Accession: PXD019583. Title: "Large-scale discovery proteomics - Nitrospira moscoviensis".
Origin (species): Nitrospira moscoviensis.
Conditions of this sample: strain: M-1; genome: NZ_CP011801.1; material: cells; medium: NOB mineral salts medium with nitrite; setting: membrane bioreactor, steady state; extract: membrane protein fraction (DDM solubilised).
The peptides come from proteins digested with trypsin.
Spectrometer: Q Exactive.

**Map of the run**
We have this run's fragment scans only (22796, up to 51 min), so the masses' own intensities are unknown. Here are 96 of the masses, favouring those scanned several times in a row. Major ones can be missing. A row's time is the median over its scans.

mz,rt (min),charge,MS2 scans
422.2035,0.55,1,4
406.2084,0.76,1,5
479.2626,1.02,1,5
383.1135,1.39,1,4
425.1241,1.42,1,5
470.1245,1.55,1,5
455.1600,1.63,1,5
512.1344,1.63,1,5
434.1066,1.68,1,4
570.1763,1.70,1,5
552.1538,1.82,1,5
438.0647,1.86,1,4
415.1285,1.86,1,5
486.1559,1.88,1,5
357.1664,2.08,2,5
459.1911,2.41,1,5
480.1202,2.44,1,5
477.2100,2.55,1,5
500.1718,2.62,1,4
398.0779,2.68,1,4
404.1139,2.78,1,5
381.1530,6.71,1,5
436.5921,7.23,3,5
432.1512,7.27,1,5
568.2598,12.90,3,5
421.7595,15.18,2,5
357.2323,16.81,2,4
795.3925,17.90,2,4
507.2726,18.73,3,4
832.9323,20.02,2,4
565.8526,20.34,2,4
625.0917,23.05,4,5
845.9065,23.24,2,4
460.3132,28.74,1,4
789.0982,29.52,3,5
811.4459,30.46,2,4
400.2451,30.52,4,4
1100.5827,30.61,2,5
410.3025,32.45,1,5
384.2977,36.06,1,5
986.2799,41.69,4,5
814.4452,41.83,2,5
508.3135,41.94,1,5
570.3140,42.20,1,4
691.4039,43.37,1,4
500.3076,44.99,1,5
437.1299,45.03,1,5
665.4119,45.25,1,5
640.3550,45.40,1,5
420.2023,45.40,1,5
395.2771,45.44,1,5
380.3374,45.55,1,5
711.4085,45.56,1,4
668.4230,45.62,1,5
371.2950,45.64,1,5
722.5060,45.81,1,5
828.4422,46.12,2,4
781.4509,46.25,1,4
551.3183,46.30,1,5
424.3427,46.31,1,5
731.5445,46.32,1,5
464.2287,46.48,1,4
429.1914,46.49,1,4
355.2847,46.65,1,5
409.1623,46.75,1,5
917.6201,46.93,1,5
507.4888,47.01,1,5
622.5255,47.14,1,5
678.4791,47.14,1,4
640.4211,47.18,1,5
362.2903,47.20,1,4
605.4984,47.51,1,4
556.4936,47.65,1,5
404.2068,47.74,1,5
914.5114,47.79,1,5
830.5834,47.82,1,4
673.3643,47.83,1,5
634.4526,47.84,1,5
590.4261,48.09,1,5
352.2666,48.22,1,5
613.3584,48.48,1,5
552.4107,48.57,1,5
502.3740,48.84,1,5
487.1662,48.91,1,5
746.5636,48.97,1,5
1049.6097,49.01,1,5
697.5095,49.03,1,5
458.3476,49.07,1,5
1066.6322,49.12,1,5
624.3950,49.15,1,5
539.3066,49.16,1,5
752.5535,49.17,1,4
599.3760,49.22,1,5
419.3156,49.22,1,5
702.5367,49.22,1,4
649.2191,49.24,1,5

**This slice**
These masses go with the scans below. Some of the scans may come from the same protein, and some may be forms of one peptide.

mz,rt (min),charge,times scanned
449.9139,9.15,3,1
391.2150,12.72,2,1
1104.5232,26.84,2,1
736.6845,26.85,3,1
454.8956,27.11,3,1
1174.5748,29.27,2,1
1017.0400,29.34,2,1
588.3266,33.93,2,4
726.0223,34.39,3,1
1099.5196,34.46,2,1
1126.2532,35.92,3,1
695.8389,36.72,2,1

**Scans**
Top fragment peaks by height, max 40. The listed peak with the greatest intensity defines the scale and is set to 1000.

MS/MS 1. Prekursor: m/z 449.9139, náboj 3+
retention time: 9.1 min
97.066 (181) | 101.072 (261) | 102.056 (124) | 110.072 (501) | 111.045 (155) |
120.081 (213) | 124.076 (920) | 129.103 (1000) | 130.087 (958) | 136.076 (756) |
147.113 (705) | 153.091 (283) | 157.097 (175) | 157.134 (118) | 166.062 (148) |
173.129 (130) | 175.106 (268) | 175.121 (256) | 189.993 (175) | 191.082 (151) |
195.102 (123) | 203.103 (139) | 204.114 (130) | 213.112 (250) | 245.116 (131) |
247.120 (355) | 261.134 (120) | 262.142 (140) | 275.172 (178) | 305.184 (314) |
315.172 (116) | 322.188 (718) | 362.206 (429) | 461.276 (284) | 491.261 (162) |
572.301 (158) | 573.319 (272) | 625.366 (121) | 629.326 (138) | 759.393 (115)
Match: TTLRESAQVSGAK
Confidence: secure
Lower-ranked matches: n/a
From: Putative Vitamin B12 transporter BtuB (NITMOv2_1830, A0A0K2GBC1)
Assignments:
- y1 +K, 147.11
- y3 +GA, 275.17
- y4 +S, 362.21
- y5 +V, 461.28
- y11²⁺, 573.32
- b2 +TT, 203.10
- y1-H2O, 129.10
- y1-NH3, 130.09
- y6-NH3, 572.30
- a2, 175.11
- immonium Q, 101.07
- immonium E, 102.06

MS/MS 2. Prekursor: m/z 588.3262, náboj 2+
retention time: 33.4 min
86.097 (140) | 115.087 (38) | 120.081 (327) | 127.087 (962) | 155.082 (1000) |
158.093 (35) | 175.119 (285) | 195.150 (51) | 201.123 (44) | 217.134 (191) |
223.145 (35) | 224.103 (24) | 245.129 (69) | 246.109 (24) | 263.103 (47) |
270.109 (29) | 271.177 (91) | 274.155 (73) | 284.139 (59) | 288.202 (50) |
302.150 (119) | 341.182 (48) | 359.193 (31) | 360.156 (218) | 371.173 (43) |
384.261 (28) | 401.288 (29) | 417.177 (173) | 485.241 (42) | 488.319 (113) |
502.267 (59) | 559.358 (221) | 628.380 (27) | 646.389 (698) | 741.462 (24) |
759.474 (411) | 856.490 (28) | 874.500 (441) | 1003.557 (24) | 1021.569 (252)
Match: GPFDLSASLLR
Confidence: secure
Lower-ranked matches: n/a
From: Putative Vitamin B12 transporter BtuB (NITMOv2_1830, A0A0K2GBC1)
Assignments:
- y1 +R, 175.12
- y2 +L, 288.20
- y3 +L, 401.29
- y4 +S, 488.32
- y5 +A, 559.36
- y6 +S, 646.39
- y7 +L, 759.47
- y8 +D, 874.50
- y9 +F, 1021.57
- b2 +GP, 155.08
- b3 +F, 302.15
- b4 +D, 417.18
- y1-NH3, 158.09
- y2-NH3, 271.18
- y3-NH3, 384.26
- y6-H2O, 628.38
- y7-H2O, 741.46
- y8-H2O, 856.49
- y9-H2O, 1003.56
- b3-H2O, 284.14
- a2, 127.09
- a3, 274.16
- internal-LS, 201.12
- internal-PF-CO, 217.13
- internal-PF, 245.13
- internal-SAS, 246.11
- internal-FD, 263.10
- internal-LSAS, 359.19
- internal-PFD, 360.16
- immonium L/I, 86.10
- immonium F, 120.08

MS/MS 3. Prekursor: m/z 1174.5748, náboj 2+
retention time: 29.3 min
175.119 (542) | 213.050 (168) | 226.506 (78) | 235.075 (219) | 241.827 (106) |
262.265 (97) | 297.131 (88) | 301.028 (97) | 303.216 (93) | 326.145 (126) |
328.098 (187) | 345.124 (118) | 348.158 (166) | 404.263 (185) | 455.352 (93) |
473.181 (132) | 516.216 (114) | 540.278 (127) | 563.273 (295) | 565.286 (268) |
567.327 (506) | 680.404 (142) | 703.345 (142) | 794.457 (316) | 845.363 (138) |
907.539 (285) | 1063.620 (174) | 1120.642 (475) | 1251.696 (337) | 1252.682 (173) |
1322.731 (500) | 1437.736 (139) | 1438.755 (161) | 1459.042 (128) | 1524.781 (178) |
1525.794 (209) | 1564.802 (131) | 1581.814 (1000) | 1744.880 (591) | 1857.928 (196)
Match: GAQSM[+15.9949]LYGSDAMGGVINIYTKR
Confidence: secure
Lower-ranked matches: n/a
From: Putative Vitamin B12 transporter BtuB (NITMOv2_1830, A0A0K2GBC1)
Assignments:
- y1 +R, 175.12
- y2 +K, 303.22
- y3 +T, 404.26
- y4 +Y, 567.33
- y5 +I, 680.40
- y6 +N, 794.46
- y7 +I, 907.54
- y9 +GV, 1063.62
- y10 +G, 1120.64
- y11 +M, 1251.70
- y12 +A, 1322.73
- y13 +D, 1437.74
- y14 +S, 1524.78
- y15 +G, 1581.81
- y16 +Y, 1744.88
- y17 +L, 1857.93
- y15-NH3, 1564.80
- b4-H2O, 326.15
- b5-H2O, 473.18
- b6-CH4SO, 540.28
- b7-CH4SO, 703.35
- internal-SM[+15.9949], 235.08
- internal-SM[+15.9949]L, 348.16
- y14 isotope, 1525.79

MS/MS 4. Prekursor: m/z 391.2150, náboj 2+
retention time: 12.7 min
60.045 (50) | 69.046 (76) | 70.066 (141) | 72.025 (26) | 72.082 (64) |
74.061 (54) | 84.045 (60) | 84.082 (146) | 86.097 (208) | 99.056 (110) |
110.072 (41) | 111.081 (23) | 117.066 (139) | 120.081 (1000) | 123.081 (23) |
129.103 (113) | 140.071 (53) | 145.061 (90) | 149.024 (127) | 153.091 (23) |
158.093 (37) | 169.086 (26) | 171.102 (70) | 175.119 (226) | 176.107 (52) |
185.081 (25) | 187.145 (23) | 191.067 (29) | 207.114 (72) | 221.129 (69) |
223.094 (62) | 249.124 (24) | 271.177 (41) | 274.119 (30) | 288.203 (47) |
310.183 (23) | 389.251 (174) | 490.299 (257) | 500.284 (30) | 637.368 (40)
Match: GSFTTLR
Confidence: secure
Lower-ranked matches: n/a
From: Putative Vitamin B12 transporter BtuB (NITMOv2_1830, A0A0K2GBC1)
Assignments:
- y1 +R, 175.12
- y2 +L, 288.20
- y3 +T, 389.25
- y4 +T, 490.30
- y5 +F, 637.37
- b2 +GS, 145.06
- y1-NH3, 158.09
- y2-NH3, 271.18
- y5-H2O²⁺, 310.18
- b3-H2O, 274.12
- a2, 117.07
- internal-FT-CO, 221.13
- internal-FT, 249.12
- immonium S, 60.05
- immonium T, 74.06
- immonium L/I, 86.10
- immonium F, 120.08

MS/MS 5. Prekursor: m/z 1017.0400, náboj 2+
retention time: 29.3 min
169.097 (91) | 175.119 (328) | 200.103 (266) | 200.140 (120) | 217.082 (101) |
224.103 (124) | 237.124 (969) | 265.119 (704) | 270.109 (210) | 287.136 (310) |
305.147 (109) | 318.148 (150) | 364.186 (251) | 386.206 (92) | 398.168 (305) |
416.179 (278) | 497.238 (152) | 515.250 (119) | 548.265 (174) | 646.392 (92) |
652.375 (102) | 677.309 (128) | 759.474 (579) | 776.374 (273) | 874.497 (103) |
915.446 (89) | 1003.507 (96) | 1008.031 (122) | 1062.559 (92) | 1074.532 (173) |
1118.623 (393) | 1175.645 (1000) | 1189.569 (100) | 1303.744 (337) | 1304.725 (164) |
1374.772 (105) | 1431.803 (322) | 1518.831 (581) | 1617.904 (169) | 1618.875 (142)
Compared with scan 2, the neutral mass is about 857.43 Da heavier. Recurring here: scan 2's y1, y6, y7 and y8.
Match: ESAQVSGAKGPFDLSASLLR
Confidence: secure
Lower-ranked matches: n/a
From: Putative Vitamin B12 transporter BtuB (NITMOv2_1830, A0A0K2GBC1)
Assignments:
- y1 +R, 175.12
- y6, 646.39
- y7 +L, 759.47
- y8 +D, 874.50
- y10 +PF, 1118.62
- y11 +G, 1175.65
- y12 +K, 1303.74
- y12²⁺, 652.38
- y13 +A, 1374.77
- y14 +G, 1431.80
- y15 +S, 1518.83
- y16 +V, 1617.90
- b2 +ES, 217.08
- b4 +AQ, 416.18
- b5 +V, 515.25
- b10, 915.45
- b3-H2O, 270.11
- b4-H2O, 398.17
- b5-H2O, 497.24
- p-H2O²⁺, 1008.03
- internal-AQ, 200.10
- internal-AK, 200.14
- internal-SAQ, 287.14
- internal-SAQV, 386.21

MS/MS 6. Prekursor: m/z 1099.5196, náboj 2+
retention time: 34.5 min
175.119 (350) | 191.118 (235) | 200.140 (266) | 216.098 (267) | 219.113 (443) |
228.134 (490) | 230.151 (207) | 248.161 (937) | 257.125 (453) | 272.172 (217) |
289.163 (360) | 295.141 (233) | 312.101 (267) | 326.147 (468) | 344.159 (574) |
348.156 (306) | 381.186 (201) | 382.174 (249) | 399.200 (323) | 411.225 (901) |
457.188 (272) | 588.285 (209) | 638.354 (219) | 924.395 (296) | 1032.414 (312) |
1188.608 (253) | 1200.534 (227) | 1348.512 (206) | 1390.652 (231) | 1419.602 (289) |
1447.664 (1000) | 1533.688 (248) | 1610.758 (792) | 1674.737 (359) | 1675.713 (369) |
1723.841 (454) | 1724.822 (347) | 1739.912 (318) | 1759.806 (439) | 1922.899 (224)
Match: GAQSMLYGSDAMGGVINIYTK plus a sodium ion in place of a proton (+21.982 Da), site not determined
Confidence: probable
Lower-ranked matches: n/a
From: Putative Vitamin B12 transporter BtuB (NITMOv2_1830, A0A0K2GBC1)
Assignments:
- y2 +TK, 248.16
- y3 +Y, 411.23
- y5 +NI, 638.35
- y13, 1390.65
- y15 +YG, 1610.76
- y16 +L, 1723.84
- b3 +GAQ, 257.13
- b4 +S, 344.16
- b6 +ML, 588.29
- b10, 1032.41
- b14, 1348.51
- b17 +VIN, 1674.74
- y2-H2O, 230.15
- b4-H2O, 326.15
- b5-H2O, 457.19
- internal-IN-CO, 200.14
- internal-QS, 216.10
- internal-IN, 228.13

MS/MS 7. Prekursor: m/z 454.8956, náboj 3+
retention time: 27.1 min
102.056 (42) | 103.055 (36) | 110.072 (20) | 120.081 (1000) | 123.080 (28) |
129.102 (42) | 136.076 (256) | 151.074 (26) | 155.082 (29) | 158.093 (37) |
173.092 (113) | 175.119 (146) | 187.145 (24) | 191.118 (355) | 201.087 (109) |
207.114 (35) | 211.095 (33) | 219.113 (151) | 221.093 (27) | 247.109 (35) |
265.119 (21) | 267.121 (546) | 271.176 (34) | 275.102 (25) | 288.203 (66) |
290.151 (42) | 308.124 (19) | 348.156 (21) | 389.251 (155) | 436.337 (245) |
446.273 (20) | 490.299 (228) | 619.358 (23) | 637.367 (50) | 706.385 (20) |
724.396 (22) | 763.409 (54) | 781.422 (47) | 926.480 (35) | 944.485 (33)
Against scan 4, the neutral mass is about 581.25 Da heavier. The peaks in common include that scan's y1, y2, y3, y4 and y5.
Match: AFAEYGSFTTLR
Confidence: secure
Lower-ranked matches: n/a
From: Putative Vitamin B12 transporter BtuB (NITMOv2_1830, A0A0K2GBC1)
Assignments:
- y1 +R, 175.12
- y2 +L, 288.20
- y3 +T, 389.25
- y4 +T, 490.30
- y5 +F, 637.37
- y6 +S, 724.40
- y7 +G, 781.42
- y8 +Y, 944.49
- b2 +AF, 219.11
- b3 +A, 290.15
- y1-NH3, 158.09
- y2-NH3, 271.18
- y5-H2O, 619.36
- y6-H2O, 706.39
- y7-H2O, 763.41
- y8-H2O, 926.48
- a2, 191.12
- internal-AE-CO, 173.09
- internal-AE, 201.09
- internal-YG, 221.09
- internal-YGS, 308.12
- internal-FAE, 348.16
- immonium E, 102.06
- immonium F, 120.08
- immonium Y, 136.08

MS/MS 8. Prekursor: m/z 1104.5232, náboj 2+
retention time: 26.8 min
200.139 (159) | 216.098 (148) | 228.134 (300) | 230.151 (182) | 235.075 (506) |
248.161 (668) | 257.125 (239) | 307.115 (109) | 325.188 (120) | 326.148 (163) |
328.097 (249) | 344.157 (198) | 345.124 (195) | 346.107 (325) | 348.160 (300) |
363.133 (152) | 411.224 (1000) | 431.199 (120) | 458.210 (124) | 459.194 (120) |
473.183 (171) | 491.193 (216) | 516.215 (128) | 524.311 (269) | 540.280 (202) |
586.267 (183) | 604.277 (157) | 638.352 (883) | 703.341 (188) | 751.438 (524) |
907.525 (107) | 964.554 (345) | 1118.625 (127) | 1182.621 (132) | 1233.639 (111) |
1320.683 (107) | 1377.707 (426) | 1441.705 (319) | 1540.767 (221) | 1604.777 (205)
Compared with scan 3, this peptide measures about 140.10 Da lighter. Shifted by that mass: scan 3's y12 to 1182.62 (y11 here), y15 to 1441.71 (y14 here), y16 to 1604.78 (y15 here).
Match: GAQSM[+15.9949]LYGSDAM[+15.9949]GGVINIYTK
Confidence: secure
Lower-ranked matches: n/a
From: Putative Vitamin B12 transporter BtuB (NITMOv2_1830, A0A0K2GBC1)
Assignments:
- y2 +TK, 248.16
- y3 +Y, 411.22
- y4 +I, 524.31
- y5 +N, 638.35
- y6 +I, 751.44
- y8 +GV, 907.53
- y9 +G, 964.55
- y11 +AM[+15.9949], 1182.62
- y14 +GSD, 1441.71
- y15 +Y, 1604.78
- b3 +GAQ, 257.13
- b4 +S, 344.16
- b5 +M[+15.9949], 491.19
- b6 +L, 604.28
- y2-H2O, 230.15
- y11-CH4SO, 1118.63
- y13-CH4SO, 1320.68
- y14-CH4SO, 1377.71
- y15-CH4SO, 1540.77
- b4-H2O, 326.15
- b5-H2O, 473.18
- b6-CH4SO, 540.28
- b6-H2O, 586.27
- b7-CH4SO, 703.34
- internal-IN-CO, 200.14
- internal-QS, 216.10
- internal-IN, 228.13
- internal-SM[+15.9949], 235.08
- internal-QSM[+15.9949]-H2O, 345.12
- internal-SM[+15.9949]L, 348.16
- internal-QSM[+15.9949], 363.13

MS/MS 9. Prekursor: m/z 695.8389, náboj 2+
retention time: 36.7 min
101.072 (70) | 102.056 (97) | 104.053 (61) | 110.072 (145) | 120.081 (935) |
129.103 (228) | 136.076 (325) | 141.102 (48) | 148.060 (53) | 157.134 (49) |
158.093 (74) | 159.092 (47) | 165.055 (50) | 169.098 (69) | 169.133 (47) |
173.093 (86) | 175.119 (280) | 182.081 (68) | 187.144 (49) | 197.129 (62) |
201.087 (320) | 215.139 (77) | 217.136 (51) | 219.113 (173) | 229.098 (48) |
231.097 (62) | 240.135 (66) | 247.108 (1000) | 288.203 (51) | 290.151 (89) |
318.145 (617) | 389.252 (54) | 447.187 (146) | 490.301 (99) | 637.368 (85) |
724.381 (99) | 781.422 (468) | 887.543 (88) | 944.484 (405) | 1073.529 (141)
Relative to scan 7, the neutral mass is about 28.00 Da heavier. Shared peaks include scan 7's y1, y2, y3, y4, y5, y7 and y8. Moved by the same mass: that scan's b2 to 247.11, b3 to 318.15.
Match: [+27.9949]-AFAEYGSFTTLR
Confidence: probable
Lower-ranked matches: n/a
From: Putative Vitamin B12 transporter BtuB (NITMOv2_1830, A0A0K2GBC1)
Assignments:
- y1 +R, 175.12
- y2 +L, 288.20
- y3 +T, 389.25
- y4 +T, 490.30
- y5 +F, 637.37
- y7 +GS, 781.42
- y8 +Y, 944.48
- y9 +E, 1073.53
- b2 +[+27.9949]-AF, 247.11
- b3 +A, 318.15
- b4 +E, 447.19
- y1-NH3, 158.09
- b2-H2O, 229.10
- a2, 219.11
- a3, 290.15
- internal-AE-CO, 173.09
- internal-TL-CO, 187.14
- internal-TL-H2O, 197.13
- internal-AE, 201.09
- internal-TL, 215.14
- immonium E, 102.06
- immonium F, 120.08
- immonium Y, 136.08

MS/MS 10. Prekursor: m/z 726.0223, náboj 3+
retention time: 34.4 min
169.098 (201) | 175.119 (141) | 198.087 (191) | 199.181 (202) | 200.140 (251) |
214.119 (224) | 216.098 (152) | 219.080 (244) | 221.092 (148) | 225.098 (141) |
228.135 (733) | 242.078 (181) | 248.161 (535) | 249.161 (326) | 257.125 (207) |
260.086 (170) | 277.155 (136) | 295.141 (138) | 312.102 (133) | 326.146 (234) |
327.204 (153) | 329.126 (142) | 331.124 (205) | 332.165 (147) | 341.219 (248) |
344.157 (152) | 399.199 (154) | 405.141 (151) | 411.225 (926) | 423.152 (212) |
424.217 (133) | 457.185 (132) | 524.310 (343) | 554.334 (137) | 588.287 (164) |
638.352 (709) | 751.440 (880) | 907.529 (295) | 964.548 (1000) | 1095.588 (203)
Against scan 6, the neutral mass is about 21.98 Da lighter. Recurring here: scan 6's b3, b4, b6, y2, y3 and y5.
Match: GAQSMLYGSDAMGGVINIYTK
Confidence: secure
Lower-ranked matches: n/a
From: Putative Vitamin B12 transporter BtuB (NITMOv2_1830, A0A0K2GBC1)
Assignments:
- y2 +TK, 248.16
- y3 +Y, 411.23
- y4 +I, 524.31
- y5 +N, 638.35
- y6 +I, 751.44
- y8 +GV, 907.53
- y9 +G, 964.55
- y10 +M, 1095.59
- b3 +GAQ, 257.13
- b4 +S, 344.16
- b6 +ML, 588.29
- b4-H2O, 326.15
- b5-H2O, 457.19
- internal-QS-H2O, 198.09
- internal-IN-CO, 200.14
- internal-GGV, 214.12
- internal-QS, 216.10
- internal-SM, 219.08
- internal-YG, 221.09
- internal-IN, 228.14
- internal-GSD-H2O, 242.08
- internal-LY-CO, 249.16
- internal-GSD, 260.09
- internal-LY, 277.16
- internal-VIN, 327.20
- internal-GSDA, 331.12
- internal-SML, 332.17
- internal-INI, 341.22
- internal-YGSD, 423.15

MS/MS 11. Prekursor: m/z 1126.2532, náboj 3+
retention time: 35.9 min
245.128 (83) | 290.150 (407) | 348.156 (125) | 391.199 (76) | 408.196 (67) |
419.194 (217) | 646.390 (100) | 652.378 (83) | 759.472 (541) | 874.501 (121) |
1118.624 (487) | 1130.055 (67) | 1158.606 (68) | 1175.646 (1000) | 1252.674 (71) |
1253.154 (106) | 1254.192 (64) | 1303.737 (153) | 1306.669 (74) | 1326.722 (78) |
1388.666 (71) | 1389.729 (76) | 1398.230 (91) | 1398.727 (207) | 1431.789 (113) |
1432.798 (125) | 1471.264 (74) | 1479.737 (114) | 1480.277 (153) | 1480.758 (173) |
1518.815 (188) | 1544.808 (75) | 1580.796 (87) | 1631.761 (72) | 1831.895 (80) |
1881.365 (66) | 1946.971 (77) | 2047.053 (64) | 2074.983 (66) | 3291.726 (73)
Compared with scan 5, the neutral mass is about 1343.67 Da heavier. The peaks in common include scan 5's y7, y8, y10, y11, y12, y12²⁺, y14 and y15.
Match: AFAEYGSFTTLRESAQVSGAKGPFDLSASLLR
Confidence: probable
Lower-ranked matches: n/a
From: Putative Vitamin B12 transporter BtuB (NITMOv2_1830, A0A0K2GBC1)
Assignments:
- y6, 646.39
- y7 +L, 759.47
- y8 +D, 874.50
- y10 +PF, 1118.62
- y11 +G, 1175.65
- y12 +K, 1303.74
- y12²⁺, 652.38
- y14 +GA, 1431.79
- y15 +S, 1518.82
- y24²⁺, 1252.67
- y27²⁺ +GSF, 1398.23
- b3 +AFA, 290.15
- b4 +E, 419.19
- b15, 1631.76
- b22²⁺, 1130.06
- y11-NH3, 1158.61
- y27-NH3²⁺, 1389.73
- y28-NH3²⁺, 1471.26
- b29-H2O²⁺, 1479.74
- a4, 391.20
- internal-PF, 245.13
- internal-FAE, 348.16
- y27²⁺ isotope, 1398.73
- y14 isotope, 1432.80

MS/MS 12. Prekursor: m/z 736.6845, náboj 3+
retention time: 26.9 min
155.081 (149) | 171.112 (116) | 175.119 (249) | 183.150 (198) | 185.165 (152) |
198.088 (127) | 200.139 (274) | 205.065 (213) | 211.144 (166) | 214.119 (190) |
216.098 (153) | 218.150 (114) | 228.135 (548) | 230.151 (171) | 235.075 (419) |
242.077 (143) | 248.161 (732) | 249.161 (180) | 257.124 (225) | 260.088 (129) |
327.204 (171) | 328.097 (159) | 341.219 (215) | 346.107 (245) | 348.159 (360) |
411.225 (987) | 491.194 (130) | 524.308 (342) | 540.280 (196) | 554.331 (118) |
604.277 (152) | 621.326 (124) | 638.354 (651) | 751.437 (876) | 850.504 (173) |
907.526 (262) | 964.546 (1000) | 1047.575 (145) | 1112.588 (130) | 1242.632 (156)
The same neutral mass as scan 8, at another charge and at about the same time. The peaks in common include scan 8's b6, y2, y3, y4, y5, y6, y8 and y9.
Match: GAQSM[+15.9949]LYGSDAM[+15.9949]GGVINIYTK
Confidence: secure
Lower-ranked matches: n/a
From: Putative Vitamin B12 transporter BtuB (NITMOv2_1830, A0A0K2GBC1)
Assignments:
- y2 +TK, 248.16
- y3 +Y, 411.23
- y4 +I, 524.31
- y5 +N, 638.35
- y6 +I, 751.44
- y7 +V, 850.50
- y8 +G, 907.53
- y9 +G, 964.55
- b3 +GAQ, 257.12
- b5 +SM[+15.9949], 491.19
- b6 +L, 604.28
- y2-H2O, 230.15
- y5-NH3, 621.33
- b6-CH4SO, 540.28
- internal-QS-H2O, 198.09
- internal-IN-CO, 200.14
- internal-M[+15.9949]G, 205.07
- internal-GGV, 214.12
- internal-QS, 216.10
- internal-IN, 228.14
- internal-SM[+15.9949], 235.08
- internal-GSD-H2O, 242.08
- internal-GSD, 260.09
- internal-VIN, 327.20
- internal-INI, 341.22
- internal-SM[+15.9949]L, 348.16

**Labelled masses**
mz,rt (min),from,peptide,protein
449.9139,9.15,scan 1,TTLRESAQVSGAK,Putative Vitamin B12 transporter BtuB (A0A0K2GBC1)
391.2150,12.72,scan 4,GSFTTLR,Putative Vitamin B12 transporter BtuB (A0A0K2GBC1)
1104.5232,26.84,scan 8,GAQSM[+15.9949]LYGSDAM[+15.9949]GGVINIYTK,Putative Vitamin B12 transporter BtuB (A0A0K2GBC1)
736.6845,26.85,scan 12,GAQSM[+15.9949]LYGSDAM[+15.9949]GGVINIYTK,Putative Vitamin B12 transporter BtuB (A0A0K2GBC1)
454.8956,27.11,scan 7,AFAEYGSFTTLR,Putative Vitamin B12 transporter BtuB (A0A0K2GBC1)
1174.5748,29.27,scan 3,GAQSM[+15.9949]LYGSDAMGGVINIYTKR,Putative Vitamin B12 transporter BtuB (A0A0K2GBC1)
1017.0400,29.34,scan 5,ESAQVSGAKGPFDLSASLLR,Putative Vitamin B12 transporter BtuB (A0A0K2GBC1)
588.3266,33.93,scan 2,GPFDLSASLLR,Putative Vitamin B12 transporter BtuB (A0A0K2GBC1)
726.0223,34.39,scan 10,GAQSMLYGSDAMGGVINIYTK,Putative Vitamin B12 transporter BtuB (A0A0K2GBC1)
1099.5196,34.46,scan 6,GAQSMLYGSDAMGGVINIYTK with a sodium ion in place of a proton (+21.982 Da); the site is not settled,Putative Vitamin B12 transporter BtuB (A0A0K2GBC1)
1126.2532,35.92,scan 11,AFAEYGSFTTLRESAQVSGAKGPFDLSASLLR,Putative Vitamin B12 transporter BtuB (A0A0K2GBC1)
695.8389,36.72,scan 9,[+27.9949]-AFAEYGSFTTLR,Putative Vitamin B12 transporter BtuB (A0A0K2GBC1)

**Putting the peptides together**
- Scans 1, 2, 3, 4, 5, 6, 7, 8, 9, 10, 11 and 12: 8 peptides of Putative Vitamin B12 transporter BtuB (NITMOv2_1830, A0A0K2GBC1). These scans cover residues 147-168 and 177-208 of its 674 residues.